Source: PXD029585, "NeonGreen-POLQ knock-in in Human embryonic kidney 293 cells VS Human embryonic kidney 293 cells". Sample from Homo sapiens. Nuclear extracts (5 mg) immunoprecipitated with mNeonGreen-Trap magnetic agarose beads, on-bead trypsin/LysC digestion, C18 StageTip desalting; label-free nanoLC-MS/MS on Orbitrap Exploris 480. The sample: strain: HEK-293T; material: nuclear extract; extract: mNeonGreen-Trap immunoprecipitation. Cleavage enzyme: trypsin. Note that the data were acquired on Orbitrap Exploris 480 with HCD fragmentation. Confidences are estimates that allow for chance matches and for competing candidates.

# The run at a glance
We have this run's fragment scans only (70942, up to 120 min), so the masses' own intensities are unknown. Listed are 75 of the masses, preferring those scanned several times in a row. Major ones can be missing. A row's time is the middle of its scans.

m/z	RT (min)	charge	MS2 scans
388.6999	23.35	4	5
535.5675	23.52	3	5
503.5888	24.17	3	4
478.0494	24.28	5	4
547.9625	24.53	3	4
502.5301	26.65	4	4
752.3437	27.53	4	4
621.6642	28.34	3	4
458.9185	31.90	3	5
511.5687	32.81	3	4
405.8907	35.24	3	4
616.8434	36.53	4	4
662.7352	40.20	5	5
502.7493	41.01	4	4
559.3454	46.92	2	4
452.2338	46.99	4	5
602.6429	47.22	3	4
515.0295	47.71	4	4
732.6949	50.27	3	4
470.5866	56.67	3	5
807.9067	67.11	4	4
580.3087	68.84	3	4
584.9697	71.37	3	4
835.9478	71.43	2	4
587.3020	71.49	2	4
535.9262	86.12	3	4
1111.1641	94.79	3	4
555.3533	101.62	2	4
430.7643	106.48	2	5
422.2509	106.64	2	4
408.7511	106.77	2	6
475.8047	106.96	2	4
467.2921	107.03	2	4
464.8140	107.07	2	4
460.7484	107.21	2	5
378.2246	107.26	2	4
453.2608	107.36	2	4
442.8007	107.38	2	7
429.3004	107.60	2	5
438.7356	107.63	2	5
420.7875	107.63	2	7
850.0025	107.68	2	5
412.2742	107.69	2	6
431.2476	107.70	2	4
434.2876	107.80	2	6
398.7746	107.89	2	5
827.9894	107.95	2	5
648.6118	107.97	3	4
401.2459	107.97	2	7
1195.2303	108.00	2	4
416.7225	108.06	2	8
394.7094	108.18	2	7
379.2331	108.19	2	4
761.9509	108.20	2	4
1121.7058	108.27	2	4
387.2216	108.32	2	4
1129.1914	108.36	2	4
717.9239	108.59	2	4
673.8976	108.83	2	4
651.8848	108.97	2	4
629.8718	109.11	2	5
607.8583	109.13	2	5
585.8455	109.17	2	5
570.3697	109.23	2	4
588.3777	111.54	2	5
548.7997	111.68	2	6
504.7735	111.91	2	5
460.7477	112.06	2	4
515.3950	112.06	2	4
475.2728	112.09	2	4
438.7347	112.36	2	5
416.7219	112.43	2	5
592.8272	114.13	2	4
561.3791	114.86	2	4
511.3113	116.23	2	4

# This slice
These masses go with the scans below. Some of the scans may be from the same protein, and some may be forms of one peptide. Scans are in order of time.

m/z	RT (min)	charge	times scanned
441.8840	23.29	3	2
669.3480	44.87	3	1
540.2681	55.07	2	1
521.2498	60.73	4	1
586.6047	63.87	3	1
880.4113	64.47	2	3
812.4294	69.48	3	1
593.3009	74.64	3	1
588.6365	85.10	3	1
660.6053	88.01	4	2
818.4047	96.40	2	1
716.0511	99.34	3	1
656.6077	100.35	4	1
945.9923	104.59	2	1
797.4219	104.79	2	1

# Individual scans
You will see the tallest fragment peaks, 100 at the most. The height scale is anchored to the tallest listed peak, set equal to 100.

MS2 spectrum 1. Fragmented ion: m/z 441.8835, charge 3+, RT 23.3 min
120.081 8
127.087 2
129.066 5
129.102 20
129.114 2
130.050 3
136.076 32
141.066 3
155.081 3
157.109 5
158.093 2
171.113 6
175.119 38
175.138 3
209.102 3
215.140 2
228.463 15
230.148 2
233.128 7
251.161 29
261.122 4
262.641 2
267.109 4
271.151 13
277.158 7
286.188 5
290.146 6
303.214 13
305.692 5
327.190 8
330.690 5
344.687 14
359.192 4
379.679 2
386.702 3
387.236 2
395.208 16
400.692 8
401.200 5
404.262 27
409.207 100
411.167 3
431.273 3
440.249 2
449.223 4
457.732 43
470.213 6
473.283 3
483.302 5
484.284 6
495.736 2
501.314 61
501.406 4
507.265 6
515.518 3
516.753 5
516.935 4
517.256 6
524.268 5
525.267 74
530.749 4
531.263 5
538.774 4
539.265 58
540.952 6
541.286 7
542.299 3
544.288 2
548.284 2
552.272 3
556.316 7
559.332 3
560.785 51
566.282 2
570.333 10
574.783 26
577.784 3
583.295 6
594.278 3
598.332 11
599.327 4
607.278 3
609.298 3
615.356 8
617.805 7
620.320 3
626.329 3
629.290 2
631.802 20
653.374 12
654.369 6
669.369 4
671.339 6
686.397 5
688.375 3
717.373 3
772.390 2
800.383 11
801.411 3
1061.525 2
Labelled peaks: 175.119 -> y1, 620.320 -> y5, 717.373 -> y6, 359.192 -> y6++, 209.102 -> b2, 470.213 -> b4, 607.278 -> b5, 157.109 -> y1-H2O, 158.093 -> y1-NH3, 653.374 -> y6-CH4SO, 327.190 -> y6-CH4SO++, 120.081 -> Imm-F, 129.114 -> Imm-R
Interpretation: HANFHPGM[Oxidation]LQR (good, 90%)
From: Krueppel-like factor 13 (KLF13, Q9Y2Y9)

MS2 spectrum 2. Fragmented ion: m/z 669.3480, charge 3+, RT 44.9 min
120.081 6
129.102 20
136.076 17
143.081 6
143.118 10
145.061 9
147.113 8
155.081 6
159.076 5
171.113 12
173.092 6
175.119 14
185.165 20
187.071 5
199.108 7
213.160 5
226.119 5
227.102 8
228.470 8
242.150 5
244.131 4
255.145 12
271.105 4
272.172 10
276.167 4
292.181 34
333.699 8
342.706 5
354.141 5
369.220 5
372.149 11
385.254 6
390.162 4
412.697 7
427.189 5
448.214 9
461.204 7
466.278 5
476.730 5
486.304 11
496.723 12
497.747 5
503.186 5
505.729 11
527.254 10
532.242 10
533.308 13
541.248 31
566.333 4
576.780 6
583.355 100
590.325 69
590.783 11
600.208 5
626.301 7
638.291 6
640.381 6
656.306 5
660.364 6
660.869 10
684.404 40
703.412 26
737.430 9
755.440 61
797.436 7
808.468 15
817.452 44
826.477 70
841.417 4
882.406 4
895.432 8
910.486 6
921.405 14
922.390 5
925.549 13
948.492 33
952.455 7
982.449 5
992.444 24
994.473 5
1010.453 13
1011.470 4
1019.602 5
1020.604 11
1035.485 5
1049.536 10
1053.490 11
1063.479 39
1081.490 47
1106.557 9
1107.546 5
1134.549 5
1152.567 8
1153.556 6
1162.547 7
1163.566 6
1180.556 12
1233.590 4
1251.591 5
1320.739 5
Labelled peaks: 175.119 -> y1, 272.172 -> y2, 385.254 -> y3, 486.304 -> y4, 583.355 -> y5, 292.181 -> y5++, 684.404 -> y6, 342.706 -> y6++, 755.440 -> y7, 826.477 -> y8, 925.549 -> y9, 797.436 -> y16++, 910.486 -> y18++, 187.071 -> b2, 1010.453 -> b10, 505.729 -> b10++, 1081.490 -> b11, 541.248 -> b11++, 1180.556 -> b12, 590.783 -> b12++, 1251.591 -> b13, 626.301 -> b13++, 255.145 -> y2-NH3, 566.333 -> y5-NH3, 333.699 -> y6-H2O++, 737.430 -> y7-H2O, 369.220 -> y7-H2O++, 808.468 -> y8-H2O, 638.291 -> b6-H2O, 921.405 -> b9-H2O, 922.390 -> b9-NH3, 461.204 -> b9-H2O++, 992.444 -> b10-H2O, 496.723 -> b10-H2O++, 1063.479 -> b11-H2O, 532.242 -> b11-H2O++, 1162.547 -> b12-H2O, 1233.590 -> b13-H2O, 159.076 -> a2, 1053.490 -> a11, 1152.567 -> a12, 143.081 -> AA internal, 143.118 -> AV-CO internal, 155.081 -> GP internal, 171.113 -> AV internal, 173.092 -> AT internal, 199.108 -> TP internal, 226.119 -> AAT-H2O internal, 227.102 -> PE internal, 242.150 -> AAV internal, 244.131 -> AAT internal
Interpretation: EGPESRPEGAAVAATPTLPR (firm, 99%)
From: Krueppel-like factor 13 (KLF13, Q9Y2Y9)
Likely also present: SGSGTMNLGGSLTR/2 at m/z 669.33, with 145.061 -> b2, 276.167 -> y2, 390.162 -> b5, 590.325 -> y6, 703.412 -> y7, 817.452 -> y8, 948.492 -> y9, 1049.536 -> y10, 1106.557 -> y11

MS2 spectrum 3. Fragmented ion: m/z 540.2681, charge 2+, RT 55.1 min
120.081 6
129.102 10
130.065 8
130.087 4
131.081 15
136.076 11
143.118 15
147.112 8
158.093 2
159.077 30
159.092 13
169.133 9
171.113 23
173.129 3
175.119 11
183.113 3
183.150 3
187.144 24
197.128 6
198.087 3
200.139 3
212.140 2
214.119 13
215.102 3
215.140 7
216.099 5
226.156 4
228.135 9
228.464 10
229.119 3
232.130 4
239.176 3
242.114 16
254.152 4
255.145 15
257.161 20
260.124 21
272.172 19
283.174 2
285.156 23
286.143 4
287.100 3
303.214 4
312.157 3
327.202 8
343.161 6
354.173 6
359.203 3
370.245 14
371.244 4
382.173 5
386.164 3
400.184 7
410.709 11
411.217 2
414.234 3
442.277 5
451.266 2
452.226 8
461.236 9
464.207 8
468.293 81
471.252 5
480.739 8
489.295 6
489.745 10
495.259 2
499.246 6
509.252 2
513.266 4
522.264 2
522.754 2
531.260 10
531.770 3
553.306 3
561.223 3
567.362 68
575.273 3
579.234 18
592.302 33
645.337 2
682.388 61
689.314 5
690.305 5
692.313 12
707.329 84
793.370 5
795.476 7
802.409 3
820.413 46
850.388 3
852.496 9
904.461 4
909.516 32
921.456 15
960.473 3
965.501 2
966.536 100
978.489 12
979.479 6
Labelled peaks: 147.112 -> y1, 303.214 -> y2, 489.295 -> y3, 592.302 -> y4, 707.329 -> y5, 354.173 -> y5++, 820.413 -> y6, 410.709 -> y6++, 921.456 -> y7, 461.236 -> y7++, 978.489 -> y8, 489.745 -> y8++, 159.077 -> b2, 260.124 -> b3, 129.102 -> y1-H2O, 130.087 -> y1-NH3, 575.273 -> y4-NH3, 689.314 -> y5-H2O, 690.305 -> y5-NH3, 802.409 -> y6-H2O, 452.226 -> y7-H2O++, 960.473 -> y8-H2O, 480.739 -> y8-H2O++, 242.114 -> b3-H2O, 131.081 -> a2, 232.130 -> a3, 531.260 -> prec-H2O++, 561.223 -> DCWR internal, 159.092 -> Imm-W
Interpretation: TGTLDCWRK (firm, 99%)
From: ADP/ATP translocase 2 (SLC25A5, P05141)

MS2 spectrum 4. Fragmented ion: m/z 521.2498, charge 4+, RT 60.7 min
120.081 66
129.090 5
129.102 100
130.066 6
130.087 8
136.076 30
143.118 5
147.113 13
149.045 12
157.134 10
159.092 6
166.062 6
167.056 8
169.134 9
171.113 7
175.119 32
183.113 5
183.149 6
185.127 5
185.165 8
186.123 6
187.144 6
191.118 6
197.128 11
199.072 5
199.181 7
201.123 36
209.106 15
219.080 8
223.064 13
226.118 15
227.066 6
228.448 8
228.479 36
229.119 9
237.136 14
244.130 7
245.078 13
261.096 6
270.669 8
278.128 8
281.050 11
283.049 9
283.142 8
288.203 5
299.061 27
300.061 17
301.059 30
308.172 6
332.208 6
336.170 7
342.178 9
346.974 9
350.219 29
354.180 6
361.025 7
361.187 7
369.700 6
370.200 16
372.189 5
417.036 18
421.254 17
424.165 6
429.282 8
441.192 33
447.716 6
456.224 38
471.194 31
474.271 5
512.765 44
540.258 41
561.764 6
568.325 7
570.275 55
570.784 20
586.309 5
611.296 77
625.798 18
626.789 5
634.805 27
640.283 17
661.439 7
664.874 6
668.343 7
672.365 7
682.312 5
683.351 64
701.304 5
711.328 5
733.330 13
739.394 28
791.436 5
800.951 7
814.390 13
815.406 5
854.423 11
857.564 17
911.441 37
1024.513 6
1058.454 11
Labelled peaks: 175.119 -> y1, 278.128 -> y2, 441.192 -> y3, 540.258 -> y4, 611.296 -> y5, 739.394 -> y6, 370.200 -> y6++, 854.423 -> y7, 911.441 -> y8, 456.224 -> y8++, 1024.513 -> y9, 512.765 -> y9++, 570.275 -> y10++, 634.805 -> y11++, 350.219 -> b3, 421.254 -> b4, 568.325 -> b5, 683.351 -> b6, 342.178 -> b6++, 814.390 -> b7, 1058.454 -> b9, 424.165 -> y3-NH3, 447.716 -> y8-NH3++, 561.764 -> y10-NH3++, 625.798 -> y11-H2O++, 332.208 -> b3-H2O, 185.165 -> a2, 143.118 -> LG-CO internal, 171.113 -> LG internal, 201.123 -> DL-CO internal, 227.066 -> ED-H2O internal, 229.119 -> DL internal, 237.136 -> VH internal, 244.130 -> DK internal, 245.078 -> ED internal, 308.172 -> VHA internal, 372.189 -> GDKA internal, 120.081 -> Imm-F, 136.076 -> Imm-Y
Interpretation: IVHAFDMEDLGDKAVYCR (firm, 99%)
From: CDGSH iron-sulfur domain-containing protein 1 (CISD1, Q9NZ45)

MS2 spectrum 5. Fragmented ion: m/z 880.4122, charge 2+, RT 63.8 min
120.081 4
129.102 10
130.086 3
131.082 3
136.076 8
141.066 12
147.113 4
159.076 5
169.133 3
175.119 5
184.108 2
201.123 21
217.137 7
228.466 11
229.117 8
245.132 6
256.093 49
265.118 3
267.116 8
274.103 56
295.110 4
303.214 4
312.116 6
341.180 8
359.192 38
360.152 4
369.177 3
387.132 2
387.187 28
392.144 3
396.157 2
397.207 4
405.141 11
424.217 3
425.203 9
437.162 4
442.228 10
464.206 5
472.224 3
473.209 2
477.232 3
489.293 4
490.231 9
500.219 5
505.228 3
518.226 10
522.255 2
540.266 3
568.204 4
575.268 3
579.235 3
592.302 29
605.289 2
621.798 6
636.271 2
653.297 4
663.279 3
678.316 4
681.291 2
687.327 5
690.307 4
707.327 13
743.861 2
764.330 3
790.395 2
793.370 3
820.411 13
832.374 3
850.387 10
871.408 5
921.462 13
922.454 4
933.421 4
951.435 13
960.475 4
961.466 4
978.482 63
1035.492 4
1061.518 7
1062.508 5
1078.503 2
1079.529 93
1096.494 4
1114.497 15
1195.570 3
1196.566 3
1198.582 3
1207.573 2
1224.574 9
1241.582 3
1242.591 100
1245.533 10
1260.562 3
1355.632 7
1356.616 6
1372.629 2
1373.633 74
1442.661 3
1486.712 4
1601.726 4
Compared with scan 3, this peptide measures about 680.29 Da heavier. The peaks in common include that scan's y1, y2, y3, y4, y5, y6, y7 and y8.
Labelled peaks: 147.113 -> y1, 303.214 -> y2, 489.293 -> y3, 592.302 -> y4, 707.327 -> y5, 820.411 -> y6, 921.462 -> y7, 978.482 -> y8, 1079.529 -> y9, 540.266 -> y9++, 1242.591 -> y10, 621.798 -> y10++, 1373.633 -> y11, 1486.712 -> y12, 743.861 -> y12++, 159.076 -> b2, 274.103 -> b3, 387.187 -> b4, 518.226 -> b5, 681.291 -> b6, 129.102 -> y1-H2O, 130.086 -> y1-NH3, 690.307 -> y5-NH3, 960.475 -> y8-H2O, 1061.518 -> y9-H2O, 1062.508 -> y9-NH3, 1224.574 -> y10-H2O, 1355.632 -> y11-H2O, 1356.616 -> y11-NH3, 678.316 -> y11-H2O++, 141.066 -> b2-H2O, 256.093 -> b3-H2O, 369.177 -> b4-H2O, 500.219 -> b5-H2O, 663.279 -> b6-H2O, 764.330 -> b7-H2O, 131.082 -> a2, 359.192 -> a4, 490.231 -> a5, 653.297 -> a6, 871.408 -> prec-H2O++, 201.123 -> DI-CO internal, 217.137 -> IM-CO internal, 229.117 -> DI internal, 245.132 -> IM internal, 265.118 -> YT internal, 267.116 -> MY-CO internal, 295.110 -> MY internal, 396.157 -> MYT internal, 136.076 -> Imm-Y
Interpretation: GTDIMYTGTLDCWRK (firm, 99%)
From: ADP/ATP translocase 2 (SLC25A5, P05141)

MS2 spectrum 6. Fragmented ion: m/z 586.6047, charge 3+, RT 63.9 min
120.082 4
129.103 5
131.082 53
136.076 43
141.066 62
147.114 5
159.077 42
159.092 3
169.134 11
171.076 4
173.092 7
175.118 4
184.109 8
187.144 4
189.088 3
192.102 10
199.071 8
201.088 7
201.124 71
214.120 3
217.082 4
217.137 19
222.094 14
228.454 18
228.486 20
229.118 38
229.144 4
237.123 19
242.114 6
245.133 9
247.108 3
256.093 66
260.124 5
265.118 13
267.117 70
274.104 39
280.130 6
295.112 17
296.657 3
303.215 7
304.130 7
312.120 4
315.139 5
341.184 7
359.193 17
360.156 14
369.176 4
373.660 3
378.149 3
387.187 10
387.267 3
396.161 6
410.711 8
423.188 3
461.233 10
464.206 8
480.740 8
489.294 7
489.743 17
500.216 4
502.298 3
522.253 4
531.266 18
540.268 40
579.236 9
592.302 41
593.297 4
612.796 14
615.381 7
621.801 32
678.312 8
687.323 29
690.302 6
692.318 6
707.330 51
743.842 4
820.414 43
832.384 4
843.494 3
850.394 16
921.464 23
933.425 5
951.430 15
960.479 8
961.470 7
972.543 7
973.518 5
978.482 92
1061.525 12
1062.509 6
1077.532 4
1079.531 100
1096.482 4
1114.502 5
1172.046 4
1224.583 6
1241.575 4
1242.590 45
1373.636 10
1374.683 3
Labelled peaks: no ion series assigned
Interpretation: no confident match

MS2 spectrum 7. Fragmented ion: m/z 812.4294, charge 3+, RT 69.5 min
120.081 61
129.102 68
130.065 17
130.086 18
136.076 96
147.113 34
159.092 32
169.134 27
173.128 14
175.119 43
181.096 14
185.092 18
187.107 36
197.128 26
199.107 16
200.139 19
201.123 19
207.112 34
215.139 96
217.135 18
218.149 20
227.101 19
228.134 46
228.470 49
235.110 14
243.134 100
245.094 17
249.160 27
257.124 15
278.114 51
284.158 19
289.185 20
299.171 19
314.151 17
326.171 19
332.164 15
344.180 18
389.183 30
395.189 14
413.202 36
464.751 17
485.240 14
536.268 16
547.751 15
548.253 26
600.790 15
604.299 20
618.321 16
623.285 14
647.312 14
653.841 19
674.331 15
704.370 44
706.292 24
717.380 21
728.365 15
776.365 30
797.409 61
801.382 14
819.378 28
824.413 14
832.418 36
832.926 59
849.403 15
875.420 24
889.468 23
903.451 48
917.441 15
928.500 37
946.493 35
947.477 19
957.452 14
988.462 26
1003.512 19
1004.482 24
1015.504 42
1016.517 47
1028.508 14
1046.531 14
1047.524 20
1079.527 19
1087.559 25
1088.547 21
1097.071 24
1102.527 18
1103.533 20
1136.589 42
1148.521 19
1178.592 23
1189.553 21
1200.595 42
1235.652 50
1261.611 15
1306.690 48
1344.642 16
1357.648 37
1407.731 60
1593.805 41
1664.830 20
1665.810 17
Labelled peaks: 147.113 -> y1, 218.149 -> y2, 289.185 -> y3, 1235.652 -> y12, 618.321 -> y12++, 1306.690 -> y13, 653.841 -> y13++, 1407.731 -> y14, 704.370 -> y14++, 1593.805 -> y15, 797.409 -> y15++, 1664.830 -> y16, 832.926 -> y16++, 889.468 -> y17++, 946.493 -> y18++, 1046.531 -> y20++, 1097.071 -> y21++, 243.134 -> b2, 344.180 -> b3, 129.102 -> y1-H2O, 130.086 -> y1-NH3, 200.139 -> y2-H2O, 201.123 -> y2-NH3, 824.413 -> y16-NH3++, 1088.547 -> y21-NH3++, 326.171 -> b3-H2O, 413.202 -> b4-H2O, 1136.589 -> b22-NH3++, 215.139 -> a2, 299.171 -> NLA internal, 120.081 -> Imm-F, 159.092 -> Imm-W
Interpretation: IETSINLAWTAGSNNTRFGIAAK (firm, 99%)
From: Non-selective voltage-gated ion channel VDAC3 (VDAC3, Q9Y277)

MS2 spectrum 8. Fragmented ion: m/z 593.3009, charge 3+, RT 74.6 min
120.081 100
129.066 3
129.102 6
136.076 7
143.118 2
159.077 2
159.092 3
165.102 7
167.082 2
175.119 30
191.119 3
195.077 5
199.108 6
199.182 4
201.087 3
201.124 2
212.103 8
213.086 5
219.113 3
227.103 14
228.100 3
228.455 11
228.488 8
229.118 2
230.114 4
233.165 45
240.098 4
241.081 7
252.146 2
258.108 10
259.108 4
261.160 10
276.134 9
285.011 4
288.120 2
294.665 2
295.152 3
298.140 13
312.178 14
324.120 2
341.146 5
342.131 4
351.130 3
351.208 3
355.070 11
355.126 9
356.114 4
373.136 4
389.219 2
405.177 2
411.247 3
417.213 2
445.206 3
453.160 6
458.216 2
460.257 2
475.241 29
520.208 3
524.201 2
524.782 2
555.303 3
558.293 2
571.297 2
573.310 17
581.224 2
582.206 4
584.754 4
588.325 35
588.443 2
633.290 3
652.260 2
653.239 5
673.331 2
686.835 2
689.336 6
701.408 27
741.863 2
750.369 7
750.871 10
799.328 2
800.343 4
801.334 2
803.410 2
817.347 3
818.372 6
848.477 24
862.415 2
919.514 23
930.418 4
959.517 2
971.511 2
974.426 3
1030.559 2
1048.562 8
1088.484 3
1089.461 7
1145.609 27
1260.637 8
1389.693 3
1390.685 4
Labelled peaks: 175.119 -> y1, 312.178 -> y2, 475.241 -> y3, 588.325 -> y4, 294.665 -> y4++, 701.408 -> y5, 351.208 -> y5++, 848.477 -> y6, 919.514 -> y7, 460.257 -> y7++, 1048.562 -> y8, 524.782 -> y8++, 1145.609 -> y9, 573.310 -> y9++, 1260.637 -> y10, 261.160 -> b2, 389.219 -> b3, 633.290 -> b5, 930.418 -> b8, 295.152 -> y2-NH3, 458.216 -> y3-NH3, 571.297 -> y4-NH3, 686.835 -> y11-NH3++, 750.369 -> y12-H2O++, 233.165 -> a2, 191.119 -> AF-CO internal, 199.108 -> PE-CO internal, 201.087 -> EA internal, 213.086 -> DP internal, 219.113 -> AF internal, 227.103 -> PE internal, 230.114 -> QE-CO internal, 240.098 -> QE-H2O internal, 258.108 -> QE internal, 276.134 -> FQ internal, 298.140 -> PEA internal, 324.120 -> EDP-H2O internal, 342.131 -> EDP internal, 355.126 -> QED-H2O internal, 373.136 -> QED internal, 405.177 -> FQE internal, 445.206 -> PEAF internal, 558.293 -> PEAFL internal, 120.081 -> Imm-F, 136.076 -> Imm-Y, 750.871 -> y12-H2O++ M+1
Interpretation: LFQEDPEAFLLYHR (firm, 99%)
From: Ribosomal RNA-processing protein 8 (RRP8, O43159)

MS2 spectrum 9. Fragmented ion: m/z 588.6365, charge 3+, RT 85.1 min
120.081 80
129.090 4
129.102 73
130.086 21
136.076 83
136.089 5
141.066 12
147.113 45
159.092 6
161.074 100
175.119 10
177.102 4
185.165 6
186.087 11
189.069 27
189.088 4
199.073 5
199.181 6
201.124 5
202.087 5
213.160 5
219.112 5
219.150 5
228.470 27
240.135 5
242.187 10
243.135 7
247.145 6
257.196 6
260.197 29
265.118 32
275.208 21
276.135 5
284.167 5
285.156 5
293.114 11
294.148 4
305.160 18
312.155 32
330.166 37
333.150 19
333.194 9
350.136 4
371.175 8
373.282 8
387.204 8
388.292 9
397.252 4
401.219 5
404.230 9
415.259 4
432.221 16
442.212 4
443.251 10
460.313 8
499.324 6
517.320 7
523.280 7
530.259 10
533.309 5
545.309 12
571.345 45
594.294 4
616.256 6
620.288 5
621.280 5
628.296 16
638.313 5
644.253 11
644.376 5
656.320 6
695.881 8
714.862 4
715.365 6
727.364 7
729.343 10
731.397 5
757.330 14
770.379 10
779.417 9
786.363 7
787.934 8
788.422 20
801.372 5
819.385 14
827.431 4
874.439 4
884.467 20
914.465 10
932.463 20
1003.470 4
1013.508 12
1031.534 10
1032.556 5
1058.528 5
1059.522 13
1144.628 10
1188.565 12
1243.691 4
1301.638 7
Labelled peaks: 147.113 -> y1, 275.208 -> y2, 388.292 -> y3, 656.320 -> y5, 819.385 -> y6, 932.463 -> y7, 1031.534 -> y8, 1144.628 -> y9, 1243.691 -> y10, 695.881 -> y11++, 731.397 -> y12++, 788.422 -> y14++, 189.069 -> b2, 620.288 -> b7, 129.102 -> y1-H2O, 130.086 -> y1-NH3, 257.196 -> y2-H2O, 499.324 -> y4-H2O, 638.313 -> y5-H2O, 801.372 -> y6-H2O, 914.465 -> y7-H2O, 779.417 -> y14-H2O++, 715.365 -> b8-H2O, 161.074 -> a2, 185.165 -> VL-CO internal, 186.087 -> GGA internal, 213.160 -> VL internal, 219.112 -> AF internal, 219.150 -> FV-CO internal, 242.187 -> IK internal, 243.135 -> EI internal, 247.145 -> FV internal, 276.135 -> GAF internal, 120.081 -> Imm-F, 136.076 -> Imm-Y
Interpretation: GMGGAFVLVLYDEIKK with an aluminium ion in place of three protons (+23.958 Da); the site is not settled (tentative, 45%); GMGGAFVLVLYDELKK with an aluminium ion in place of three protons (+23.958 Da); the site is not settled (tentative, 45%)
From: ADP/ATP translocase 2 (SLC25A5, P05141) (or a close relative)

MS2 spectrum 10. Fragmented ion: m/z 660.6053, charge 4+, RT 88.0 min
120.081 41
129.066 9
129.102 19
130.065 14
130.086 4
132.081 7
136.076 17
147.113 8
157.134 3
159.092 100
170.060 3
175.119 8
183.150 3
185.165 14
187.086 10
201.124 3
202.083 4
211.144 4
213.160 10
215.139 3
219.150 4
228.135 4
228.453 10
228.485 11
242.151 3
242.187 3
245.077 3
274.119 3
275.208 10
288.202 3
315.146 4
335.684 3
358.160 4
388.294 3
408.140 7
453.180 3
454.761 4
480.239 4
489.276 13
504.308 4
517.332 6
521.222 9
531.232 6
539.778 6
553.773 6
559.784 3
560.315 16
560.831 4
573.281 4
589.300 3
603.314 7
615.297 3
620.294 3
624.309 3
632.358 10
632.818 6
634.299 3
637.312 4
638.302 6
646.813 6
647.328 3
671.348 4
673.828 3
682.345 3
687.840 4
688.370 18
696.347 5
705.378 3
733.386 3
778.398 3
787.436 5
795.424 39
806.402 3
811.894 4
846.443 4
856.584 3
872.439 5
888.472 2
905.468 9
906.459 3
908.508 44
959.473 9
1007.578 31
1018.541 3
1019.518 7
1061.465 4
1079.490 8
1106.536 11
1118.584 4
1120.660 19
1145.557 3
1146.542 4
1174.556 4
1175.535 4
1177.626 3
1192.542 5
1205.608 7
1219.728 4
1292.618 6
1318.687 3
Labelled peaks: 147.113 -> y1, 275.208 -> y2, 388.294 -> y3, 517.332 -> y4, 632.358 -> y5, 795.424 -> y6, 908.508 -> y7, 454.761 -> y7++, 1007.578 -> y8, 1120.660 -> y9, 560.831 -> y9++, 1219.728 -> y10, 129.066 -> b2, 315.146 -> b3, 615.297 -> b6, 1145.557 -> b11, 573.281 -> b11++, 637.312 -> b13++, 129.102 -> y1-H2O, 130.086 -> y1-NH3, 778.398 -> y6-NH3, 185.165 -> VL-CO internal, 202.083 -> SN internal, 213.160 -> VL internal, 242.187 -> IK internal, 245.077 -> DE internal, 274.119 -> WS internal, 358.160 -> DEI internal, 408.140 -> YDE internal, 521.222 -> LYDE internal, 120.081 -> Imm-F, 136.076 -> Imm-Y, 159.092 -> Imm-W
Interpretation: GAWSNVLRGM[Oxidation]GGAFVLVLYDEIKK (tentative, 50%); GAWSNVLRGM[Oxidation]GGAFVLVLYDELKK (tentative, 50%)
From: ADP/ATP translocase 2 (SLC25A5, P05141) (or a close relative)

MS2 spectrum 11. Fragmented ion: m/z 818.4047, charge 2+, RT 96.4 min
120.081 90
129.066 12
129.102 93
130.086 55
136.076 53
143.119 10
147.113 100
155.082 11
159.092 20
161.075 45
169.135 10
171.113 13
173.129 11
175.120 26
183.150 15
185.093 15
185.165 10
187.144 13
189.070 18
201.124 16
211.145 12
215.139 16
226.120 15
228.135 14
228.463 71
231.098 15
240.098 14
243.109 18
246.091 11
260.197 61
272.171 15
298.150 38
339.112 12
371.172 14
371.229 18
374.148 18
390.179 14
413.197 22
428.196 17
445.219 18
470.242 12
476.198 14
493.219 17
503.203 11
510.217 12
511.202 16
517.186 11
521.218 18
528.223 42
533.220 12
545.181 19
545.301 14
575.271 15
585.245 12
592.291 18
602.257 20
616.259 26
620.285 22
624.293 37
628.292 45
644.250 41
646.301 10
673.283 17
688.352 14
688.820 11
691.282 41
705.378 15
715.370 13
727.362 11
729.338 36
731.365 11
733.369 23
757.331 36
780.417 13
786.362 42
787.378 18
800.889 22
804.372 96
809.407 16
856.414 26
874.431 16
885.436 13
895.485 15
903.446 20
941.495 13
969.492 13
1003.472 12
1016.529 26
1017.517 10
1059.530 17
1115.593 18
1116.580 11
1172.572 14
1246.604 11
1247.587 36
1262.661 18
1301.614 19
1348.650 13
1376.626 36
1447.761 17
Labelled peaks: 147.113 -> y1, 260.197 -> y2, 413.197 -> y3, 528.223 -> y4, 691.282 -> y5, 804.372 -> y6, 903.446 -> y7, 1016.529 -> y8, 1115.593 -> y9, 1262.661 -> y10, 189.070 -> b2, 246.091 -> b3, 374.148 -> b5, 521.218 -> b6, 620.285 -> b7, 733.369 -> b8, 1376.626 -> b13, 129.102 -> y1-H2O, 130.086 -> y1-NH3, 510.217 -> y4-H2O, 511.202 -> y4-NH3, 673.283 -> y5-H2O, 786.362 -> y6-H2O, 885.436 -> y7-H2O, 503.203 -> b6-H2O, 715.370 -> b8-H2O, 161.075 -> a2, 493.219 -> a6, 592.291 -> a7, 705.378 -> a8, 809.407 -> prec-H2O++, 129.066 -> GA internal, 545.181 -> LYDE[Cation:Al] internal, 120.081 -> Imm-F, 136.076 -> Imm-Y
Interpretation: GMGGAFVLVLYDEIK with an aluminium ion in place of three protons (+23.958 Da) (unlocalised) (tentative, 45%); GMGGAFVLVLYDELK and an aluminium ion in place of three protons (+23.958 Da), position not fixed by the fragments (tentative, 45%)
From: ADP/ATP translocase 2 (SLC25A5, P05141) (or a close relative)

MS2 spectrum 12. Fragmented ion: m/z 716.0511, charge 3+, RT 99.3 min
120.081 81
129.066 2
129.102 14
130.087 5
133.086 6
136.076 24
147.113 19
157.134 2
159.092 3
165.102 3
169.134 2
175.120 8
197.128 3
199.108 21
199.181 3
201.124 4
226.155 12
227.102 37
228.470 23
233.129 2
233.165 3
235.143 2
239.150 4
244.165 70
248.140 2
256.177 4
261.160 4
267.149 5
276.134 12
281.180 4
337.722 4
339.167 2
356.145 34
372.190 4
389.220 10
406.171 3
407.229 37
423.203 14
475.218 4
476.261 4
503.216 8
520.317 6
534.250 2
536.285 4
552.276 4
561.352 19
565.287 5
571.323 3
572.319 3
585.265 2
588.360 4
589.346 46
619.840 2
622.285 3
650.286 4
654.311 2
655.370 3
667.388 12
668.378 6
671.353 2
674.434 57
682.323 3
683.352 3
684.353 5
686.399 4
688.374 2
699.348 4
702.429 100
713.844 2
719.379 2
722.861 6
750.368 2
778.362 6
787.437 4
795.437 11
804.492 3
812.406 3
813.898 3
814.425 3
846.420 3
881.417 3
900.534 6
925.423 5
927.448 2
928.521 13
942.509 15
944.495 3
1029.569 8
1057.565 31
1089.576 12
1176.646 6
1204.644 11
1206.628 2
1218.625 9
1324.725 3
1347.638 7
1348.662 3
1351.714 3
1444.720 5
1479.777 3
Labelled peaks: 147.113 -> y1, 244.165 -> y2, 407.229 -> y3, 520.317 -> y4, 667.388 -> y5, 795.437 -> y6, 942.509 -> y7, 1089.576 -> y8, 1218.625 -> y9, 1347.638 -> y10, 1444.720 -> y11, 722.861 -> y11++, 256.177 -> b2, 476.261 -> b4, 589.346 -> b5, 702.429 -> b6, 928.521 -> b8, 1057.565 -> b9, 1204.644 -> b10, 1351.714 -> b11, 1479.777 -> b12, 129.102 -> y1-H2O, 130.087 -> y1-NH3, 226.155 -> y2-H2O, 389.220 -> y3-H2O, 713.844 -> y11-H2O++, 239.150 -> b2-NH3, 120.081 -> b2-NH3++, 572.319 -> b5-NH3, 561.352 -> a5, 674.434 -> a6, 900.534 -> a8, 1029.569 -> a9, 1176.646 -> a10, 199.108 -> PE-CO internal, 227.102 -> PE internal, 233.165 -> FL-CO internal, 248.140 -> FQ-CO internal, 261.160 -> FL internal, 276.134 -> FQ internal, 356.145 -> PEE internal, 423.203 -> FFQ internal, 503.216 -> PEEF internal, 536.285 -> FQFL internal, 650.286 -> PEEFF internal, 136.076 -> Imm-Y
Interpretation: VRYGLIPEEFFQFLYPK (firm, 99%)
From: ATP synthase peripheral stalk subunit b, mitochondrial (ATP5PB, P24539)

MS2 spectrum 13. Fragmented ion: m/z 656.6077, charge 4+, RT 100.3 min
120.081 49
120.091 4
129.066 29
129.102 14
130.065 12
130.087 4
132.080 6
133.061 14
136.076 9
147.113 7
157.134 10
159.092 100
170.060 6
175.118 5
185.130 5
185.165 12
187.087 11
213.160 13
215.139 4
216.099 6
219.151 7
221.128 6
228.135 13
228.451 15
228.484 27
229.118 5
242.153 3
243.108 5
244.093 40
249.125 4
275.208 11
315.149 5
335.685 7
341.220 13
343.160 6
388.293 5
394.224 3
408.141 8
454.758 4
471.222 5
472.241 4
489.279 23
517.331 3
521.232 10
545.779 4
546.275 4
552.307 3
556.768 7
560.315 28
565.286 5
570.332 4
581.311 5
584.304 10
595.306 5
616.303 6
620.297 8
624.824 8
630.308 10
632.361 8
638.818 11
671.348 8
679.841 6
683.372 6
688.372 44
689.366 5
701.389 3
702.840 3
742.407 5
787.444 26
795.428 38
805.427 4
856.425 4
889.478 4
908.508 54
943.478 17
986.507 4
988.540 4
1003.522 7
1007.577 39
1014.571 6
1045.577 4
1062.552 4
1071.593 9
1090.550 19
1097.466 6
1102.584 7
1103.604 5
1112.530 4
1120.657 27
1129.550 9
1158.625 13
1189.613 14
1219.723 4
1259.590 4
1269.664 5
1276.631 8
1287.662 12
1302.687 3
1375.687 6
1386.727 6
Labelled peaks: 147.113 -> y1, 275.208 -> y2, 388.293 -> y3, 517.331 -> y4, 632.361 -> y5, 795.428 -> y6, 908.508 -> y7, 454.758 -> y7++, 1007.577 -> y8, 1120.657 -> y9, 1219.723 -> y10, 129.066 -> b2, 315.149 -> b3, 1129.550 -> b11, 565.286 -> b11++, 702.840 -> b14++, 129.102 -> y1-H2O, 130.087 -> y1-NH3, 1045.577 -> y19-H2O++, 1112.530 -> b11-NH3, 556.768 -> b11-NH3++, 620.297 -> b13-H2O++, 408.141 -> YDE internal, 120.081 -> Imm-F, 136.076 -> Imm-Y, 159.092 -> Imm-W
Interpretation: GAWSNVLRGMGGAFVLVLYDEIKK (tentative, 50%); GAWSNVLRGMGGAFVLVLYDELKK (tentative, 50%)
From: ADP/ATP translocase 2 (SLC25A5, P05141) (or a close relative)

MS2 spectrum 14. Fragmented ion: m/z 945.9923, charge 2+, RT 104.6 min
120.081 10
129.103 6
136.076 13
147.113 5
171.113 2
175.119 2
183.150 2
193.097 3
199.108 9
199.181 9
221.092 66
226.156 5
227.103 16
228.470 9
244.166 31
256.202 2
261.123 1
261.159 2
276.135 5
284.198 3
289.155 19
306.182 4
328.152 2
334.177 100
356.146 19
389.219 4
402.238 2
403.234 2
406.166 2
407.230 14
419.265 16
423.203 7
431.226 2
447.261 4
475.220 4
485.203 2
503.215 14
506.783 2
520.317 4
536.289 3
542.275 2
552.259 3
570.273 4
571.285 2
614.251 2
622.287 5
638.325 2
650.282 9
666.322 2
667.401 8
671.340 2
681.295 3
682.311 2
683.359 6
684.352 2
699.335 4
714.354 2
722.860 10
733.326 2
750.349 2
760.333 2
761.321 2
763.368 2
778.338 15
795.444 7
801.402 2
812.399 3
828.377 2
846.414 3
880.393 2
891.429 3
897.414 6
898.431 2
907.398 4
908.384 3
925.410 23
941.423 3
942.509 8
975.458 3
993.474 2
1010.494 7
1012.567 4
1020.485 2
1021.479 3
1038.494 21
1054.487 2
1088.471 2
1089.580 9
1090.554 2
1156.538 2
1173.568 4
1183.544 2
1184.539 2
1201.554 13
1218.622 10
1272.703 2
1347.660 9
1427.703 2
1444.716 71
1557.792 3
Relative to scan 12, the neutral mass is about 255.16 Da lighter. The peaks in common include that scan's y4, y6, y7, y8, y9, y10, y11 and y11++. Shifted by that mass: scan 12's b4 to 221.092 (b2 here), b5 to 334.177 (b3 here), b6 to 447.261 (b4 here).
Labelled peaks: 147.113 -> y1, 244.166 -> y2, 407.230 -> y3, 520.317 -> y4, 795.444 -> y6, 942.509 -> y7, 1089.580 -> y8, 1218.622 -> y9, 1347.660 -> y10, 1444.716 -> y11, 722.860 -> y11++, 1557.792 -> y12, 221.092 -> b2, 334.177 -> b3, 447.261 -> b4, 129.103 -> y1-H2O, 226.156 -> y2-H2O, 389.219 -> y3-H2O, 1427.703 -> y11-NH3, 714.354 -> y11-NH3++, 193.097 -> a2, 306.182 -> a3, 419.265 -> a4, 171.113 -> GL internal, 199.108 -> PE-CO internal, 227.103 -> PE internal, 261.123 -> YP internal, 261.159 -> FL internal, 276.135 -> FQ internal, 284.198 -> GLI internal, 356.146 -> PEE internal, 423.203 -> FFQ internal, 503.215 -> PEEF internal, 536.289 -> FQFL internal, 570.273 -> FFQF internal, 650.282 -> PEEFF internal, 778.338 -> PEEFFQ internal, 120.081 -> Imm-F, 136.076 -> Imm-Y
Interpretation: YGLIPEEFFQFLYPK (firm, 99%)
From: ATP synthase peripheral stalk subunit b, mitochondrial (ATP5PB, P24539)

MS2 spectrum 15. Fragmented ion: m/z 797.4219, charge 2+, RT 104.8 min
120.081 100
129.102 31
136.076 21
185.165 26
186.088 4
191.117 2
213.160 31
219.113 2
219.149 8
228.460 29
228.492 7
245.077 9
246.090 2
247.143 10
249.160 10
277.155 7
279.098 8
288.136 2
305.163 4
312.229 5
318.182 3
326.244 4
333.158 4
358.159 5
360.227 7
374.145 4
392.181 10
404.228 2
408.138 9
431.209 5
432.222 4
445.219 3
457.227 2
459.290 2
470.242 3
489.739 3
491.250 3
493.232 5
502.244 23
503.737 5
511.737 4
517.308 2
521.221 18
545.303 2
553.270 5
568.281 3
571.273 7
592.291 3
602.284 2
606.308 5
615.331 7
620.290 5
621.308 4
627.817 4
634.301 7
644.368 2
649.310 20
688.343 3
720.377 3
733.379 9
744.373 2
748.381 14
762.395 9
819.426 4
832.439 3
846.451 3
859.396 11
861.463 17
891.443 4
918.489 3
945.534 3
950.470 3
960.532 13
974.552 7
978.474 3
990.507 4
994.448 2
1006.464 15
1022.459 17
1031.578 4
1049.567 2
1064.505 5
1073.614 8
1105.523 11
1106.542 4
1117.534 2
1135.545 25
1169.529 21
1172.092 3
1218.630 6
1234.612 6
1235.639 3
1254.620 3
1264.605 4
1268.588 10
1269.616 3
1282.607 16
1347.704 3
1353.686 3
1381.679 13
Labelled peaks: 649.310 -> y5, 762.395 -> y6, 861.463 -> y7, 974.552 -> y8, 1073.614 -> y9, 246.090 -> b3, 374.145 -> b5, 521.221 -> b6, 620.290 -> b7, 733.379 -> b8, 832.439 -> b9, 945.534 -> b10, 129.102 -> y1-H2O, 602.284 -> b7-H2O, 592.291 -> a7, 186.088 -> GGA internal, 312.229 -> VLV internal, 318.182 -> AFV internal, 326.244 -> LVL internal, 333.158 -> GGAF internal, 360.227 -> FVL internal, 120.081 -> Imm-F, 136.076 -> Imm-Y
Interpretation: GMGGAFVLVLYD[Dehydrated]EIK (speculative, 10%); GMGGAFVLVLYD[Dehydrated]ELK (speculative, 10%); GMGGAFVLVLYDE[Dehydrated]IK (speculative, 10%)
From: ADP/ATP translocase 2 (SLC25A5, P05141) (or a close relative), if the peptide is right

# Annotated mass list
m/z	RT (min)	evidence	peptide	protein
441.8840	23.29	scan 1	HANFHPGM[Oxidation]LQR	KLF13
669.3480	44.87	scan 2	EGPESRPEGAAVAATPTLPR	KLF13
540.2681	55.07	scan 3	TGTLDCWRK	SLC25A5
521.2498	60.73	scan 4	IVHAFDMEDLGDKAVYCR	CISD1
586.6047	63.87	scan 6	unknown	-
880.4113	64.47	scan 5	GTDIMYTGTLDCWRK	SLC25A5
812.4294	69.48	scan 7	IETSINLAWTAGSNNTRFGIAAK	VDAC3
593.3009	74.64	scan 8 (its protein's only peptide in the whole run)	LFQEDPEAFLLYHR	RRP8 (rests on one peptide)
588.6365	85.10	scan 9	GMGGAFVLVLYDEIKK + an aluminium ion in place of three protons (+23.958 Da) (site open) (I or L uncertain)	SLC25A5 (or a close relative)
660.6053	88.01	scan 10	GAWSNVLRGM[Oxidation]GGAFVLVLYDEIKK (I or L uncertain)	SLC25A5 (or a close relative)
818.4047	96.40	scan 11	GMGGAFVLVLYDEIK with an aluminium ion in place of three protons (+23.958 Da) (unlocalised) (I or L uncertain)	SLC25A5 (or a close relative)
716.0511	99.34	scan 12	VRYGLIPEEFFQFLYPK	ATP5PB
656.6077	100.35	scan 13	GAWSNVLRGMGGAFVLVLYDEIKK (I or L uncertain)	SLC25A5 (or a close relative)
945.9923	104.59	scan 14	YGLIPEEFFQFLYPK	ATP5PB
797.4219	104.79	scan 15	GMGGAFVLVLYD[Dehydrated]EIK (only a guess)	SLC25A5 (or a close relative), if the peptide is right

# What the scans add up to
- Scans 1 and 2: 2 peptides of Krueppel-like factor 13 (KLF13, Q9Y2Y9). These scans cover residues 29-48 and 249-259 of its 288 residues.
- Scans 3, 5, 9, 10, 11 and 13: 5 peptides of ADP/ATP translocase 2 (SLC25A5, P05141). These scans cover residues 246-260 and 273-296 of its 298 residues. 3 of the peptides could also come from a close relative. Scan 15 may belong here too.
- Scans 12 and 14: 2 peptides of ATP synthase peripheral stalk subunit b, mitochondrial (ATP5PB, P24539). These scans cover residues 54-70 of its 256 residues.